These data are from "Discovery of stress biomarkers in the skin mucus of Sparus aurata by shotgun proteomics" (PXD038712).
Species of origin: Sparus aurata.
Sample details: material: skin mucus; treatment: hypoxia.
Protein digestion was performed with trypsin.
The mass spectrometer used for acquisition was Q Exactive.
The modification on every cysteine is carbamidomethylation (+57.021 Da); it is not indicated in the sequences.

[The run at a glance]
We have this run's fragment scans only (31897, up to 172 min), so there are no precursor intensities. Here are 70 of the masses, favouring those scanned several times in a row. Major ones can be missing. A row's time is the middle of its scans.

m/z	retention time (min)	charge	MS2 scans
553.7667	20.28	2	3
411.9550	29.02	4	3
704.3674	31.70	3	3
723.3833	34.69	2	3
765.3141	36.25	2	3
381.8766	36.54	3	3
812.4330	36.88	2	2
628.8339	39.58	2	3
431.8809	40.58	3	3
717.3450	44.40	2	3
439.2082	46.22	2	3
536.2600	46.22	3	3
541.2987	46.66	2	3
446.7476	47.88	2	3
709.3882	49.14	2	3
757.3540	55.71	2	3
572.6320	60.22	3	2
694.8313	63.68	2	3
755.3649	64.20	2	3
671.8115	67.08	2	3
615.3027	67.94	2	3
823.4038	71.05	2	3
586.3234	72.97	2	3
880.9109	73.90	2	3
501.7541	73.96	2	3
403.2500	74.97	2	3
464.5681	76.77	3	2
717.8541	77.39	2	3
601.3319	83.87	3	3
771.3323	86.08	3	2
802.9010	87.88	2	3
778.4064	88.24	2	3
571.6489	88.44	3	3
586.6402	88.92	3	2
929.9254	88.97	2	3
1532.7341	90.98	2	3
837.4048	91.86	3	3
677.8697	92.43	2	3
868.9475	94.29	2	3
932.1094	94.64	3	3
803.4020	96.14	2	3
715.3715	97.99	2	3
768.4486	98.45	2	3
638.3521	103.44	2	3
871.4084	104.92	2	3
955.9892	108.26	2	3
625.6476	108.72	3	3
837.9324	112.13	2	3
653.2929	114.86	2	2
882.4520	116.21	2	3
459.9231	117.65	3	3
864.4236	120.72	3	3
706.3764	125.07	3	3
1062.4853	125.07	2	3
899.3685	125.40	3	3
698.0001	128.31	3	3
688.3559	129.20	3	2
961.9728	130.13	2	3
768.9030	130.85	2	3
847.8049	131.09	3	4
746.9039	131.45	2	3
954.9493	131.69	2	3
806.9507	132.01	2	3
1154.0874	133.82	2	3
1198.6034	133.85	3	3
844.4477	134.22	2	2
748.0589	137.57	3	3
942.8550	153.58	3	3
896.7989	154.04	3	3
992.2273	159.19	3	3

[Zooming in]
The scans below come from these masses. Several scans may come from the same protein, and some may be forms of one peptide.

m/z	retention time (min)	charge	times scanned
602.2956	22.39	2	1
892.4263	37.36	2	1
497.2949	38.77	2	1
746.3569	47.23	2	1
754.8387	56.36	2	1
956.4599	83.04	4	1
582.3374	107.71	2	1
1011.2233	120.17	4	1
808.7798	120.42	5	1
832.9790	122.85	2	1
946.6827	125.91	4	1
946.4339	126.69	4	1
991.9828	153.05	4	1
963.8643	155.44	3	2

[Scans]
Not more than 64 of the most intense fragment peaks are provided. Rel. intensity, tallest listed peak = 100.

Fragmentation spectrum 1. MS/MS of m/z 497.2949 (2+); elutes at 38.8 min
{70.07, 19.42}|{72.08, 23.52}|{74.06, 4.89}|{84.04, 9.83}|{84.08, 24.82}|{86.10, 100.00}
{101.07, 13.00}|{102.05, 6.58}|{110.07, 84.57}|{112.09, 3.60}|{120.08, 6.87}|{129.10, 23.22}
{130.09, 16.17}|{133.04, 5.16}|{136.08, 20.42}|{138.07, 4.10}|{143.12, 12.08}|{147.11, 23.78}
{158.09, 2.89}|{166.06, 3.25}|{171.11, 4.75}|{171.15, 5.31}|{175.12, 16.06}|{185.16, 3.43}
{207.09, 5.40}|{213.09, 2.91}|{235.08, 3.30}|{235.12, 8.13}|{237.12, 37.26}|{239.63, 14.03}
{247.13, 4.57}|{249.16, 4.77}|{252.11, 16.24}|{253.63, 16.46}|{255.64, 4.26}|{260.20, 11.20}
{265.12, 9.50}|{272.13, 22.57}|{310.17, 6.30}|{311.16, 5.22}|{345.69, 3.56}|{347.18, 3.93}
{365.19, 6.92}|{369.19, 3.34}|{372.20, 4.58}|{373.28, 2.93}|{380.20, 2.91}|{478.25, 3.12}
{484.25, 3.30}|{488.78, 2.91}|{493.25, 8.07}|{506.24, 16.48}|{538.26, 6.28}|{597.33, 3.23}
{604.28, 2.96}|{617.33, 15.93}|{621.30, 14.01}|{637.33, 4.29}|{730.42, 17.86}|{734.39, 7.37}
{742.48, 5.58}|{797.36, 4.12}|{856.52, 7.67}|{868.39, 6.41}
Fragment annotation:
84.04: Q-NH3 immonium
84.08: K-NH3 immonium
86.10: L/I immonium
101.07: Q immonium
110.07: H immonium
129.10: y1-H2O
130.09: y1-NH3
147.11: y1
235.08: b2-NH3
247.13: b4(2+)
252.11: b2
260.20: y2
311.16: b5(2+)
347.18: b3-H2O
365.19: b3
373.28: y3
484.25: internal NIQQ
488.78: precursor-NH3(2+)
493.25: b4
604.28: b5-NH3
621.30: b5
734.39: b6
742.48: y6
856.52: y7
Candidate: HNIQQLLK
Probability: 70%
Other possibilities: HNIQQILK - 30%
Further peaks fit a co-eluting peptide: RDPHLACVAYER/3 at m/z 496.24, with y1 175.12, b2 272.13, b3 369.19, b4 506.24, y4 538.26, y5 637.33, y6 797.36, y7 868.39

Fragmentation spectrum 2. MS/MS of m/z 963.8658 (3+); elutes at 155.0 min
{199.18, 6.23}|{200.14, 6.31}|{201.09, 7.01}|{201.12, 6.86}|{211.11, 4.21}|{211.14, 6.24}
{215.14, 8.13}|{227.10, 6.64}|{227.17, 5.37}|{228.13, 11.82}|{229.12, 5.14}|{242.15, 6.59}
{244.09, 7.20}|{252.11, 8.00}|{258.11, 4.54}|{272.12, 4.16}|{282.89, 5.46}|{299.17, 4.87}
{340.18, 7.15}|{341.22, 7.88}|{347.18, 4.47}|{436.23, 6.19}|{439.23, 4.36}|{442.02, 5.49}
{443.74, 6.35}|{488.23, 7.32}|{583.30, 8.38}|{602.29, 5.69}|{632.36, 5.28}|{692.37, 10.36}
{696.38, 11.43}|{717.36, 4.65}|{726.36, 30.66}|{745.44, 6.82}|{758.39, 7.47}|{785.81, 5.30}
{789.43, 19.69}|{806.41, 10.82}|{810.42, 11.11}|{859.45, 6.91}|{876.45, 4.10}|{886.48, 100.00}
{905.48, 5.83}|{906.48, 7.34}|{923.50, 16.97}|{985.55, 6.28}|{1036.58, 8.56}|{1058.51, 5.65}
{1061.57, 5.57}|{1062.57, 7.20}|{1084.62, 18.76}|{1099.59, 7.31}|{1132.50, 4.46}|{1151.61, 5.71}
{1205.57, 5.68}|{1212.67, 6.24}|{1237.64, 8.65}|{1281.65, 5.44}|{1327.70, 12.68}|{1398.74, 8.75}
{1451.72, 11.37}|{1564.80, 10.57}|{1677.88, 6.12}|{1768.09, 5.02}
Fragment annotation:
199.18: internal IL-CO
200.14: internal NL-CO
201.12: internal LD-CO
227.17: internal IL
228.13: internal NL
229.12: internal LD
244.09: internal EN
252.11: b2
299.17: internal NLA
341.22: internal INI
347.18: b3-H2O
436.23: b4
439.23: internal PPPF
443.74: y8(2+)
583.30: b5
692.37: y6
696.38: b6
717.36: b13-H2O(2+)
726.36: b13(2+)
789.43: y7
810.42: b7
886.48: y8
906.48: b8-NH3
923.50: b8
985.55: y9
1036.58: b9
1099.59: y10
1151.61: b10
1212.67: y11
1451.72: b13
1564.80: b14
1677.88: b15
Candidate: HNLAFINILDENGLLINVPPPFLGMK
Probability: 99%

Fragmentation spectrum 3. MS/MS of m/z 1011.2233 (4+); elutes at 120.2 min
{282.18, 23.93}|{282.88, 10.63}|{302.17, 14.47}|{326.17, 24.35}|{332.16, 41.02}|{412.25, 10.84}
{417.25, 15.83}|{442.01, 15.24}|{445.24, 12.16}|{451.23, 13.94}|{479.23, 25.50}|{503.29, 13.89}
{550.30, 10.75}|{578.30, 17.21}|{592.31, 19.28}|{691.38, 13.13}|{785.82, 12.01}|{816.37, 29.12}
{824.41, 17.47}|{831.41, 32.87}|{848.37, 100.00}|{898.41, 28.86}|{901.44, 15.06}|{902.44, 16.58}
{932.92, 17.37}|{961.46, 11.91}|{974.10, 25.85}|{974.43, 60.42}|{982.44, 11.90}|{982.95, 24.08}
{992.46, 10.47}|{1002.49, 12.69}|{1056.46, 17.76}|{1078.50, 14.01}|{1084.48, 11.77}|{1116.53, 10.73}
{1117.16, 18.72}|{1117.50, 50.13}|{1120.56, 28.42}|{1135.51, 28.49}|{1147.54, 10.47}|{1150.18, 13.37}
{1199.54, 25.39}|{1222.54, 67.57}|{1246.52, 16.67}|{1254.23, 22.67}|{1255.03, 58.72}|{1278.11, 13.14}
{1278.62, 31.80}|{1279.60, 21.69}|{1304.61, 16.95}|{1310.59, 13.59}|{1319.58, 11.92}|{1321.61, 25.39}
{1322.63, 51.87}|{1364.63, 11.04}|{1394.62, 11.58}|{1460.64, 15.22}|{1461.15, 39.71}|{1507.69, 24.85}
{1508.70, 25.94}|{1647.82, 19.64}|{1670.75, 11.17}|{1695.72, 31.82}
Fragment annotation:
282.18: b3
332.16: internal PAY
412.25: internal PSVK
417.25: a4
445.24: b4
479.23: internal PAYF
503.29: y4
578.30: internal PAYFV
592.31: b5
691.38: b6
932.92: y16(2+)
974.10: y26(3+)
974.43: y8-NH3
982.44: y35(4+)
1078.50: y9
1117.16: y30(3+)
1117.50: y10-H2O
1120.56: b10
1135.51: y10
1150.18: y31(3+)
1222.54: y11
1246.52: y22-NH3(2+)
1255.03: y22(2+)
1321.61: y12
1460.64: y26(2+)
1461.15: y26(2+) iso1
1507.69: y13
1508.70: y13 iso1
1670.75: y14
Candidate: IPAYFVTVNDPSVKPGEDMDGHYWVSGSTEEEAREK isolated at M+2
Probability: 90%

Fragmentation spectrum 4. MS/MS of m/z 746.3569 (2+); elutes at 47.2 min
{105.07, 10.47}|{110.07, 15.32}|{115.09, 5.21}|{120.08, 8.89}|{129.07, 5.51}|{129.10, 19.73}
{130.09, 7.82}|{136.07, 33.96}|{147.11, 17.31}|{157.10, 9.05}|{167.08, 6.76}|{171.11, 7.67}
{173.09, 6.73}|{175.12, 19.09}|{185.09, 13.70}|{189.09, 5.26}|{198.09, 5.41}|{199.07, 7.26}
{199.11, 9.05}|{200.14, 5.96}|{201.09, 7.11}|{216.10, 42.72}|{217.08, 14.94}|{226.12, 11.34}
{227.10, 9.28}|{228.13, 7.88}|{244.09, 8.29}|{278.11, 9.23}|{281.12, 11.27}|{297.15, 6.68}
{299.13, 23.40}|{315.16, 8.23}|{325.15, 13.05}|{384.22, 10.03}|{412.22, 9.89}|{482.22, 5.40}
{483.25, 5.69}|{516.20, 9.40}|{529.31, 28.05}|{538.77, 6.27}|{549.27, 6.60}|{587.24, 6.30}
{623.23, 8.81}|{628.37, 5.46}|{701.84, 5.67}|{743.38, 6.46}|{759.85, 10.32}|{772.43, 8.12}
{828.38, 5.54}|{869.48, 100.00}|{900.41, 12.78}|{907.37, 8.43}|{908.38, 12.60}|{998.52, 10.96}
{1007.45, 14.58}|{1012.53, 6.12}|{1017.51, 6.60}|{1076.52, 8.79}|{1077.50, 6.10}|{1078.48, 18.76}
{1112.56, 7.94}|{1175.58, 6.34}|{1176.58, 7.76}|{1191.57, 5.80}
Fragment annotation:
136.07: Y immonium
175.12: y1
189.09: a2
199.07: b2-H2O
217.08: b2
529.31: y5
623.23: b5
628.37: y6
772.43: y8
869.48: y9
998.52: y10
1112.56: y11
Candidate: TDYNEPGSVPSAVR
Probability: 99%

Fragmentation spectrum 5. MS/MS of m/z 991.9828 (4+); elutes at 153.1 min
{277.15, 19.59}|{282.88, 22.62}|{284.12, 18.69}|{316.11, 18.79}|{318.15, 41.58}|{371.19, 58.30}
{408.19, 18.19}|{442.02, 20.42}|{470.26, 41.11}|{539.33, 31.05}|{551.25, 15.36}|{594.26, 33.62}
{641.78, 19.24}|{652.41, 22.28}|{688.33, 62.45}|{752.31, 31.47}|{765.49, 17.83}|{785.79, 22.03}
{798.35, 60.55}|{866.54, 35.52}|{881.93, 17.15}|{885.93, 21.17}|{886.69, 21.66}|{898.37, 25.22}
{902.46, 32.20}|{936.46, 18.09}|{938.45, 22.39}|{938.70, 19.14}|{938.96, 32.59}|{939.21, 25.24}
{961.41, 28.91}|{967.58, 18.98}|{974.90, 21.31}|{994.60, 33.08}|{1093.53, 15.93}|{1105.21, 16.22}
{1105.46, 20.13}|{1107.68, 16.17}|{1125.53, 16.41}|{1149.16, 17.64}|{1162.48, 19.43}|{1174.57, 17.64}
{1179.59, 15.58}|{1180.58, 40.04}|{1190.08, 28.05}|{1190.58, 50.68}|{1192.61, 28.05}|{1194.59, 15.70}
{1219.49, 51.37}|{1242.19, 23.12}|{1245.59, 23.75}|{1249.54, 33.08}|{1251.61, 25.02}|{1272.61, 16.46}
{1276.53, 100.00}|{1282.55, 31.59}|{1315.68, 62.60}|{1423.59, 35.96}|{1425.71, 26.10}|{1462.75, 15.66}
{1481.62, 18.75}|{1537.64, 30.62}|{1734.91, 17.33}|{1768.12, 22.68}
Fragment annotation:
539.33: y5
652.41: y6
765.49: y7
866.54: y8
938.45: y33(4+)
938.70: y33(4+) iso1
938.96: y33(4+) iso2
939.21: y33(4+) iso3
967.58: y17(2+)
994.60: y9
1107.68: y10
1180.58: y31(3+)
Candidate: DVPNPNQEDDDDEGETFNPLRVDVFLQTLLHLAAK
Probability: 60%
Other possibilities: something unlisted - 40%

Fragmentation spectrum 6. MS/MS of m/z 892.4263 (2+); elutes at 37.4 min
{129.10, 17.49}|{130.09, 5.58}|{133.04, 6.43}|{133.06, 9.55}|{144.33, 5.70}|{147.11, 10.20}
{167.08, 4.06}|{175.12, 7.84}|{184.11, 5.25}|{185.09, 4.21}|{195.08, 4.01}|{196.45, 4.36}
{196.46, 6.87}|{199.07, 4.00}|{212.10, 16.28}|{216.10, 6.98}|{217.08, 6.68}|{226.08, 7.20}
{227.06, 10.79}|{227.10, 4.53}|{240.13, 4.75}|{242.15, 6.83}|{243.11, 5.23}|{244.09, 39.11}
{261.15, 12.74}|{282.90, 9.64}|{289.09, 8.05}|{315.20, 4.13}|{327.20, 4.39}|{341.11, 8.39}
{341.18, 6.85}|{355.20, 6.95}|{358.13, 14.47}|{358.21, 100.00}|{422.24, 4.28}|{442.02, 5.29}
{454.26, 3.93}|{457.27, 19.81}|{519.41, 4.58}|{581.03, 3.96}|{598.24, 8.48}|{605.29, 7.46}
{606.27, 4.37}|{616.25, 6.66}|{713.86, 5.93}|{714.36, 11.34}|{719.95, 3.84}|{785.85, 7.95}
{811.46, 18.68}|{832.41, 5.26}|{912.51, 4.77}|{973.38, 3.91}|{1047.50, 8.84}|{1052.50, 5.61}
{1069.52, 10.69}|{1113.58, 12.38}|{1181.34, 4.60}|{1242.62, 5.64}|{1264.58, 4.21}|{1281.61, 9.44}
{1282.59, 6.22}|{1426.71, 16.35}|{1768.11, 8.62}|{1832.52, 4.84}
Fragment annotation:
129.10: y1-H2O
130.09: y1-NH3
147.11: y1
167.08: internal PS-H2O
184.11: internal NP-CO
185.09: internal PS
199.07: internal SE-H2O
212.10: internal NP
216.10: a2
217.08: internal SE
226.08: b2-H2O
227.06: b2-NH3
243.11: internal QN
244.09: b2
261.15: y2
341.11: b3-NH3
341.18: y3-NH3
355.20: internal PSAV
358.13: b3
358.21: y3
454.26: internal PSAVV
457.27: y4
616.25: internal PSESNT
713.86: y14(2+)
811.46: y8
912.51: y9
973.38: b9
1113.58: y11
1242.62: y12
1426.71: y14
Candidate: DQNPSESNTPSAVVPNK
Probability: 99%

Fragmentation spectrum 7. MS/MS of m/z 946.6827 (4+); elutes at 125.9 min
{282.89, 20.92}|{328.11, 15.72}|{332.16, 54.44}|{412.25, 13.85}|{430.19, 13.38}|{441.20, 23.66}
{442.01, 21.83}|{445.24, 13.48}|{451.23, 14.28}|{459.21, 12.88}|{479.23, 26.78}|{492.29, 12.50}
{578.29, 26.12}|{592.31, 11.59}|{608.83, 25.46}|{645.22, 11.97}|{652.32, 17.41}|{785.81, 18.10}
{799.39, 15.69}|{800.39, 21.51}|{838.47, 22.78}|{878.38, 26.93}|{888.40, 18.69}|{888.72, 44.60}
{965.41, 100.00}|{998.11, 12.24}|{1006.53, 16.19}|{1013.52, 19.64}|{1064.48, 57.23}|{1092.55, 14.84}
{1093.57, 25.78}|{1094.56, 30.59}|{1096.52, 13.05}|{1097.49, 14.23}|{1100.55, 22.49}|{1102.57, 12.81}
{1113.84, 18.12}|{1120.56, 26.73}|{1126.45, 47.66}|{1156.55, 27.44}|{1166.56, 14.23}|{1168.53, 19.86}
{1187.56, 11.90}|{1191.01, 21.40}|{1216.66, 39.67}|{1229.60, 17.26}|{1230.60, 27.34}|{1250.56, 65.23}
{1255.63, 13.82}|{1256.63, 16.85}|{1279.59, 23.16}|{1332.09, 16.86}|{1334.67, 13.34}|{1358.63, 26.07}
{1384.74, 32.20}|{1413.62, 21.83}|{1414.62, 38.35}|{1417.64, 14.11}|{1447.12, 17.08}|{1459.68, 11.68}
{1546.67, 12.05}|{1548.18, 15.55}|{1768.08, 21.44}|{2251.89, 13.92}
Fragment annotation:
328.11: internal N[Deamidated]DP
332.16: internal PAY
412.25: internal PSVK
445.24: b4
479.23: internal PAYF
578.29: internal PAYFV
592.31: b5
645.22: internal PGEDMD
878.38: y8
888.40: y24(3+)
888.72: y24(3+) iso1
965.41: y9
998.11: y27(3+)
1006.53: b9
1064.48: y10
1113.84: y30(3+)
1126.45: y20(2+)
1250.56: y11
1332.09: y24(2+)
1413.62: y12
1447.12: y26(2+)
2251.89: y20
Candidate: IPAYFVTVN[Deamidated]DPSVKPGEDMDGHYWVSGSTEEEAR
Probability: 60%
Other possibilities: IPAYFVTVNDPSVKPGEDMDGHYWVSGSTEEEAR isolated at M+1 - 25%; something unlisted - 15%

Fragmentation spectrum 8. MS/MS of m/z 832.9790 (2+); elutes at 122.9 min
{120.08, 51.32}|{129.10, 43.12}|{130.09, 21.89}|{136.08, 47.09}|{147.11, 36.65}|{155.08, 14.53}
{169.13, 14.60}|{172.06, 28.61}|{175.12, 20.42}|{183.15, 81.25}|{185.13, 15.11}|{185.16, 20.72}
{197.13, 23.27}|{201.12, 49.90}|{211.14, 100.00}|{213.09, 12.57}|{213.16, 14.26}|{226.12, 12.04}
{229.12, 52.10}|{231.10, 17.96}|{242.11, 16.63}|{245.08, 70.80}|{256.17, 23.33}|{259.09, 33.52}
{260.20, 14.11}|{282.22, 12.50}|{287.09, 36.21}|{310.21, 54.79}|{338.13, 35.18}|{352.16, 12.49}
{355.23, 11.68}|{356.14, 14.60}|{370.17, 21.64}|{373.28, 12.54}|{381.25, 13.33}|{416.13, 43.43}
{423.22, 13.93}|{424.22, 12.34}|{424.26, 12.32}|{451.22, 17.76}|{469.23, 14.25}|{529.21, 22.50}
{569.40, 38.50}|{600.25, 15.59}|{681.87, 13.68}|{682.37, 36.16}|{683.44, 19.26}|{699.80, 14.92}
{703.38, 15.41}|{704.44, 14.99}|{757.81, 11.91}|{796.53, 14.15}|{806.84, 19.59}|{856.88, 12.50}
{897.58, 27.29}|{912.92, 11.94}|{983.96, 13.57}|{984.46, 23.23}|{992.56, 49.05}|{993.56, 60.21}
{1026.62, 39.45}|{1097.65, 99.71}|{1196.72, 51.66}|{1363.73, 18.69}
Fragment annotation:
129.10: y1-H2O
130.09: y1-NH3
147.11: y1
231.10: a2
259.09: b2
260.20: y2
310.21: internal PLV
338.13: b3-H2O
356.14: b3
373.28: y3
381.25: internal PLVA
424.26: internal INPV
451.22: b4-H2O
469.23: b4
569.40: y5
683.44: y6
796.53: y7
897.58: y8
1026.62: y9
1097.65: y10
1196.72: y11
Candidate: EEPLVAETINPVLIK
Probability: 99%

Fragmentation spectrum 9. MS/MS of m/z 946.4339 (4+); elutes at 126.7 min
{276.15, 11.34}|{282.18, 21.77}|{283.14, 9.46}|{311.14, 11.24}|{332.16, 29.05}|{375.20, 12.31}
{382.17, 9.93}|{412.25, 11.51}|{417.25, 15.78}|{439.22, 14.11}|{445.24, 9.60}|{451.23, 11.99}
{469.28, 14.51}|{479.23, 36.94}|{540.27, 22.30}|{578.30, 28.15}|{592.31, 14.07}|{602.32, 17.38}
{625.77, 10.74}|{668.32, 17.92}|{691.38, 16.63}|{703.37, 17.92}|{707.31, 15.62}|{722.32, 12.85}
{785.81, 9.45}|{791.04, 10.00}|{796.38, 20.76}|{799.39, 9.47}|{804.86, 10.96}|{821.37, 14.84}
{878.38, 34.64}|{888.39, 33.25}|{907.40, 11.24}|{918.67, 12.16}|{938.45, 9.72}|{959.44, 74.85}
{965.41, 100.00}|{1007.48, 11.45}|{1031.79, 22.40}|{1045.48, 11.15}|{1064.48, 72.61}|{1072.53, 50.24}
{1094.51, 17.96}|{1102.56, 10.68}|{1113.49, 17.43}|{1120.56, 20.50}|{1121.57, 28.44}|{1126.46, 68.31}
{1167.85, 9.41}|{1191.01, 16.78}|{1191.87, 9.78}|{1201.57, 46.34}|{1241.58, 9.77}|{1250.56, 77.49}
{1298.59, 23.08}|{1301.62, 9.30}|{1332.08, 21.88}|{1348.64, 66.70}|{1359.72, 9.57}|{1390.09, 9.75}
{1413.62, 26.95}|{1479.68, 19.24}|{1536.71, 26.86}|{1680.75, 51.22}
Fragment annotation:
282.18: b3
283.14: internal YF-CO
311.14: internal YF
332.16: internal PAY
375.20: y3
382.17: internal AYF
412.25: internal PSVK
417.25: a4
445.24: b4
479.23: internal PAYF
578.30: internal PAYFV
592.31: b5
625.77: y11(2+)
691.38: b6
707.31: y12(2+)
821.37: y7
878.38: y8
888.39: y24(3+)
965.41: y9
1064.48: y10
1102.56: b10-H2O
1113.49: y30(3+)
1120.56: b10
1121.57: b10 iso1
1126.46: y20(2+)
1167.85: y31(3+)
1250.56: y11
1332.08: y24(2+)
1413.62: y12
Candidate: IPAYFVTVNDPSVKPGEDMDGHYWVSGSTEEEAR
Probability: 90%

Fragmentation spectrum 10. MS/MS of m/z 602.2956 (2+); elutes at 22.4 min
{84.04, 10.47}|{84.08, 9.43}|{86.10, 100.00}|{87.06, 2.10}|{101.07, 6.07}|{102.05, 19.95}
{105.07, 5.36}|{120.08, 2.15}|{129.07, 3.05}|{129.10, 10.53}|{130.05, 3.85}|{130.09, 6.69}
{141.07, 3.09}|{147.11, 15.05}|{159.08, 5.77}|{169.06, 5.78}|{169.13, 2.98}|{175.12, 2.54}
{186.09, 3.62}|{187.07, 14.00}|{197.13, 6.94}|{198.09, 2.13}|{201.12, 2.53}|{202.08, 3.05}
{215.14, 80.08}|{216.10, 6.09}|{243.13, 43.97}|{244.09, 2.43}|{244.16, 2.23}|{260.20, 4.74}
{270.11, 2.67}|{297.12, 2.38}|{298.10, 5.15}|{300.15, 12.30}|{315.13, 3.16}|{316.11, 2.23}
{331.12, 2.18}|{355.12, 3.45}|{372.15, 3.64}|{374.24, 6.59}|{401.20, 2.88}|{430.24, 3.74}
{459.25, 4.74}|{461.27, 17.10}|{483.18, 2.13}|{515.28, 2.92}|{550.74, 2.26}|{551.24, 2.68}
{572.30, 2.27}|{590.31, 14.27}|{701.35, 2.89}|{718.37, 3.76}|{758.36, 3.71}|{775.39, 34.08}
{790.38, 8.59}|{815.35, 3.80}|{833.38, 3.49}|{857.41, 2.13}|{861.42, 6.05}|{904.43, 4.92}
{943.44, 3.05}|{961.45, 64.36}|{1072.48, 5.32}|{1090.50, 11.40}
Fragment annotation:
84.04: E-H2O immonium
84.08: K-NH3 immonium
86.10: L/I immonium
87.06: N immonium
101.07: Q immonium
102.05: E immonium
129.10: y1-H2O
130.09: y1-NH3
147.11: y1
159.08: internal EG-CO
169.06: internal EG-H2O
186.09: internal GQ
187.07: internal EG
202.08: internal SN
215.14: a2
243.13: b2
244.09: internal GEG
260.20: y2
297.12: internal EGQ-H2O
298.10: internal EGE-H2O
300.15: b3
315.13: internal EGQ
316.11: internal EGE
331.12: internal ESN
372.15: internal GEGQ
374.24: y3
461.27: y4
572.30: y5-H2O
590.31: y5
701.35: y6-NH3
718.37: y6
758.36: y7-NH3
775.39: y7
904.43: y8
943.44: y9-H2O
961.45: y9
1072.48: y10-H2O
1090.50: y10
Candidate: LEGEGQESNIK
Probability: 99%
Further peaks fit a co-eluting peptide: GASQAGMTAPGTR/2 at m/z 602.79, with b2 129.07, y1 175.12, b3 216.10, y4 430.24, y8 790.38, y9 861.42

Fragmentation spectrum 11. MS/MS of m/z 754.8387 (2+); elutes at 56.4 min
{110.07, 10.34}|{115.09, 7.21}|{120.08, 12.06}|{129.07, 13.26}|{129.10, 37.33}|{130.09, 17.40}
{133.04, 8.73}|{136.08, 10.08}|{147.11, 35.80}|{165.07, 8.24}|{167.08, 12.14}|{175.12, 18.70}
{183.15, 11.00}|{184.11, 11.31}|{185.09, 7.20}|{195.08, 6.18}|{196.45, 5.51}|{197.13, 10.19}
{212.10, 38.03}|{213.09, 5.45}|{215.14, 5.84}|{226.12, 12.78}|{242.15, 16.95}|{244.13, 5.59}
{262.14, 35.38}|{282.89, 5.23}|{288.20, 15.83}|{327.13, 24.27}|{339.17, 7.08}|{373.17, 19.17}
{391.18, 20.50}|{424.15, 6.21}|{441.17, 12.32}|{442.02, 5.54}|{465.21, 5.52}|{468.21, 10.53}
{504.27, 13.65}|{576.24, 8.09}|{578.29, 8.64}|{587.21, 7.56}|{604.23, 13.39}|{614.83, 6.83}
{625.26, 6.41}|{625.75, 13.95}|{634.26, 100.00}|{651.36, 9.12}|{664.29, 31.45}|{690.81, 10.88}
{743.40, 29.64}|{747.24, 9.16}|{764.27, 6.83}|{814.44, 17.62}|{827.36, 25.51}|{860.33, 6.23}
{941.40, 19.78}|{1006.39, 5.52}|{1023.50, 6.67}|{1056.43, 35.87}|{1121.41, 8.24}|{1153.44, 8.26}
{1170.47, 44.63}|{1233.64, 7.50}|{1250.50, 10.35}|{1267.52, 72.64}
Fragment annotation:
129.07: b2
129.10: y1-H2O
130.09: y1-NH3
133.04: C(cam) immonium
136.08: Y immonium
147.11: y1
184.11: internal PN-CO
212.10: internal PN
242.15: b3
244.13: y2-H2O
262.14: y2
327.13: internal PND
373.17: y3-H2O
391.18: y3
441.17: internal PNDN
504.27: y4
604.23: internal PNDNY
625.26: y10-H2O(2+)
625.75: y10-NH3(2+)
634.26: y10(2+)
664.29: y5
690.81: y11(2+)
764.27: internal PNDNYC
827.36: y6
941.40: y7
1056.43: y8
1153.44: y9-NH3
1170.47: y9
1250.50: y10-NH3
1267.52: y10
Candidate: GALPNDNYCIEDK
Probability: 99%

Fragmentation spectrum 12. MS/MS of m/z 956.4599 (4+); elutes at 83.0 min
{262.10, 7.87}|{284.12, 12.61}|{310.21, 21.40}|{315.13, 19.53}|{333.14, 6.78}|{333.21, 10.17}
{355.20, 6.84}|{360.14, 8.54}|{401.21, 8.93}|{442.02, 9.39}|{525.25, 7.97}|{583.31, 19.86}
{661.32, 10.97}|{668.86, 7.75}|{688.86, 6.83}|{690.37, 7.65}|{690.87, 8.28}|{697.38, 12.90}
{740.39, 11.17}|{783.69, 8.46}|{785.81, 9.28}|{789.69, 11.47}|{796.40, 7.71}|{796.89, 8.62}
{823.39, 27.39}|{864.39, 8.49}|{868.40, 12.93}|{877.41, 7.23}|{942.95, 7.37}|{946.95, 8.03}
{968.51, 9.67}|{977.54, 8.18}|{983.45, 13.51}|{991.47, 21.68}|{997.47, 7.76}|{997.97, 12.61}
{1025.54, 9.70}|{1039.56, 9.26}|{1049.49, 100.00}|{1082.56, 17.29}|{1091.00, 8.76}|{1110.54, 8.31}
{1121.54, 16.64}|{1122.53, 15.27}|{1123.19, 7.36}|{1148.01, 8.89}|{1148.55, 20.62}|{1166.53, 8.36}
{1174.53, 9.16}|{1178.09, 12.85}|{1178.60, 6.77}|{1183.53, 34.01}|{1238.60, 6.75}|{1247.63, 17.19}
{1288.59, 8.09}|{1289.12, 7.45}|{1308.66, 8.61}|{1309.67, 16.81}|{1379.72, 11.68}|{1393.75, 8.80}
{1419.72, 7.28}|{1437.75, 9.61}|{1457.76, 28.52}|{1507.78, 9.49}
Fragment annotation:
310.21: internal PIV
525.25: y9(2+)
823.39: y7
868.40: b16-H2O(2+)
877.41: b16(2+)
983.45: b18(2+)
1049.49: y9
1091.00: b20(2+)
1110.54: b10
1148.01: b21(2+)
1148.55: y10
1174.53: b22-H2O(2+)
1183.53: b22(2+)
1247.63: y11
1288.59: b24(2+)
1457.76: y13
Candidate: ENEPVAPVHHPQTETSPDSQNAPIVVPEPSYSVDR
Probability: 90%

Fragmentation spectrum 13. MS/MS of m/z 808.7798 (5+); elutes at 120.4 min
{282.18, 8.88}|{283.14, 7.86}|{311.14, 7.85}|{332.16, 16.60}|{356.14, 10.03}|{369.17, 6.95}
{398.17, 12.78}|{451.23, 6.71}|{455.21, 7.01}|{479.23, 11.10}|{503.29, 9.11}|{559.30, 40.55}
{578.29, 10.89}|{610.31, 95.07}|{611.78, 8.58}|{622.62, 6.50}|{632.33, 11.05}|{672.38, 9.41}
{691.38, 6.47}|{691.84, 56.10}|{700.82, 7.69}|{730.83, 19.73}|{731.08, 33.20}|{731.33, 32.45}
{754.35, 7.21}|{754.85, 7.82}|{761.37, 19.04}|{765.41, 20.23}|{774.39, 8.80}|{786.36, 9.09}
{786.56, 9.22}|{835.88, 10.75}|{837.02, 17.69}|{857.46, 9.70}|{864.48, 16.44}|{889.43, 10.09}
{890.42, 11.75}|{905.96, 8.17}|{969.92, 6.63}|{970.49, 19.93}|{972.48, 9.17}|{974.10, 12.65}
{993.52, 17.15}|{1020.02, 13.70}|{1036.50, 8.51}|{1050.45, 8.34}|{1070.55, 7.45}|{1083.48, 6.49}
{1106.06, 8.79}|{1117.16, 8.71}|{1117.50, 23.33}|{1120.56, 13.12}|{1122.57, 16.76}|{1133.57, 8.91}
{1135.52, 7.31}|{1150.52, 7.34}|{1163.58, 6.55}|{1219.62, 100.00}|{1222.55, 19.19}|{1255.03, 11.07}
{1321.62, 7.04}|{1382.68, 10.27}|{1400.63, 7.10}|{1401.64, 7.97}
Compared with scan 9, this peptide measures about 257.16 Da heavier. Shared peaks include scan 9's b3, b6 and b10. Moved by the same mass, divided by the ion's charge: that scan's y8 to 1135.52 (y10 here), y9 to 1222.55 (y11 here), y10 to 1321.62 (y12 here), y11(2+) to 754.35 (y13(2+) here), y12(2+) to 835.88 (y14(2+) here).
Fragment annotation:
282.18: b3
332.16: internal PAY
479.23: internal PAYF
503.29: y4
578.29: internal PAYFV
611.78: y11(2+)
632.33: y5
691.38: b6
754.35: y13(2+)
754.85: y13(2+) iso1
761.37: y6
835.88: y14(2+)
837.02: y22(3+)
890.42: y7
974.10: y26(3+)
1050.45: y28(3+)
1083.48: y29(3+)
1117.16: y30(3+)
1117.50: y10-H2O
1120.56: b10
1135.52: y10
1222.55: y11
1255.03: y22(2+)
1321.62: y12
Candidate: IPAYFVTVNDPSVKPGEDMDGHYWVSGSTEEEAREK
Probability: 90%

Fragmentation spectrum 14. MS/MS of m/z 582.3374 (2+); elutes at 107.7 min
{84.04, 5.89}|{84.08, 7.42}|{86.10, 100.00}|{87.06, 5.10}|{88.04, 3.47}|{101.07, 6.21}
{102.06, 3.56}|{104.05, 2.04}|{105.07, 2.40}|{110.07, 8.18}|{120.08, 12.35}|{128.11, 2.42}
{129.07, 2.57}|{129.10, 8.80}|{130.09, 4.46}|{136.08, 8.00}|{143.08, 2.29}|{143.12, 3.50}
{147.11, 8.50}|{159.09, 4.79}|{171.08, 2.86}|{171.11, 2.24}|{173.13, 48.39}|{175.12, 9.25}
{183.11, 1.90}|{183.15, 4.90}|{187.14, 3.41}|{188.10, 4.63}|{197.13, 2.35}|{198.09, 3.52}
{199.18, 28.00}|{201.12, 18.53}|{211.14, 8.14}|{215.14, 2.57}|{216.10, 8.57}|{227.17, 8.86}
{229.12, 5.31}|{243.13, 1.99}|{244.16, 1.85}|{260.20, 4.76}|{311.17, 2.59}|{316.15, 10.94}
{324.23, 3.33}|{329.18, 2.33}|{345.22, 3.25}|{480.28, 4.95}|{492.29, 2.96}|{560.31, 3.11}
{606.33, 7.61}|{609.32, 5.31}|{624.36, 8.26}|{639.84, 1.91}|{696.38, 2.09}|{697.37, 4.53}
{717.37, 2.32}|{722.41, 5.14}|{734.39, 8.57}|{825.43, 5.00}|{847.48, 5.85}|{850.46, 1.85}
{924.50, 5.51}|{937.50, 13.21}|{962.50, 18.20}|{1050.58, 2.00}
Fragment annotation:
84.04: E-H2O immonium
84.08: K-NH3 immonium
86.10: L/I immonium
101.07: Q immonium
102.06: E immonium
129.10: y1-H2O
130.09: y1-NH3
136.08: Y immonium
147.11: y1
199.18: a2
227.17: b2
260.20: y2
311.17: internal LSQ-H2O
329.18: internal LSQ
480.28: y4
609.32: y5
722.41: y6
850.46: y7
937.50: y8
1050.58: y9
Candidate: LLSQIEGYLK
Probability: 99%

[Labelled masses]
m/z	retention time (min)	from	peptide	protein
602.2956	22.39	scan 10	LEGEGQESNIK	SUGT1
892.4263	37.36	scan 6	DQNPSESNTPSAVVPNK	SPEN
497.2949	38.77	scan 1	HNIQQLLK (I or L uncertain)	PRKAR1A
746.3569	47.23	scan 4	TDYNEPGSVPSAVR	SPEN
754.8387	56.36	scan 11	GALPNDNYCIEDK	sart1
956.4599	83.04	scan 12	ENEPVAPVHHPQTETSPDSQNAPIVVPEPSYSVDR	SPEN
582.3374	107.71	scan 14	LLSQIEGYLK	NCBP1
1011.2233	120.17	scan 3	IPAYFVTVNDPSVKPGEDMDGHYWVSGSTEEEAREK isolated at M+2	VARS1
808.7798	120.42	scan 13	IPAYFVTVNDPSVKPGEDMDGHYWVSGSTEEEAREK	VARS1
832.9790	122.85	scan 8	EEPLVAETINPVLIK	sart1
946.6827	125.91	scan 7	IPAYFVTVN[Deamidated]DPSVKPGEDMDGHYWVSGSTEEEAR (uncertain)	VARS1
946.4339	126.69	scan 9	IPAYFVTVNDPSVKPGEDMDGHYWVSGSTEEEAR	VARS1
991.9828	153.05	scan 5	DVPNPNQEDDDDEGETFNPLRVDVFLQTLLHLAAK (uncertain)	NCBP1, if the peptide is right
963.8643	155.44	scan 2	HNLAFINILDENGLLINVPPPFLGMK	VARS1

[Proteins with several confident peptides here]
- Scans 2, 3, 7, 9 and 13: 3 peptides of Valine--tRNA ligase (VARS1, A0A671YKS2). These scans cover residues 614-639 and 738-773 of its 1277 residues.
- Scans 4, 6 and 12: 3 peptides of Msx2-interacting protein (SPEN, A0A671YPP0). These scans cover residues 76-89, 1577-1611 and 2438-2454 of its 3260 residues.
- Scans 8 and 11: 2 peptides of Spliceosome associated factor 1, recruiter of U4/U6.U5 tri-snRNP (sart1, A0A671YAQ5). These scans cover residues 126-140 and 649-661 of its 783 residues.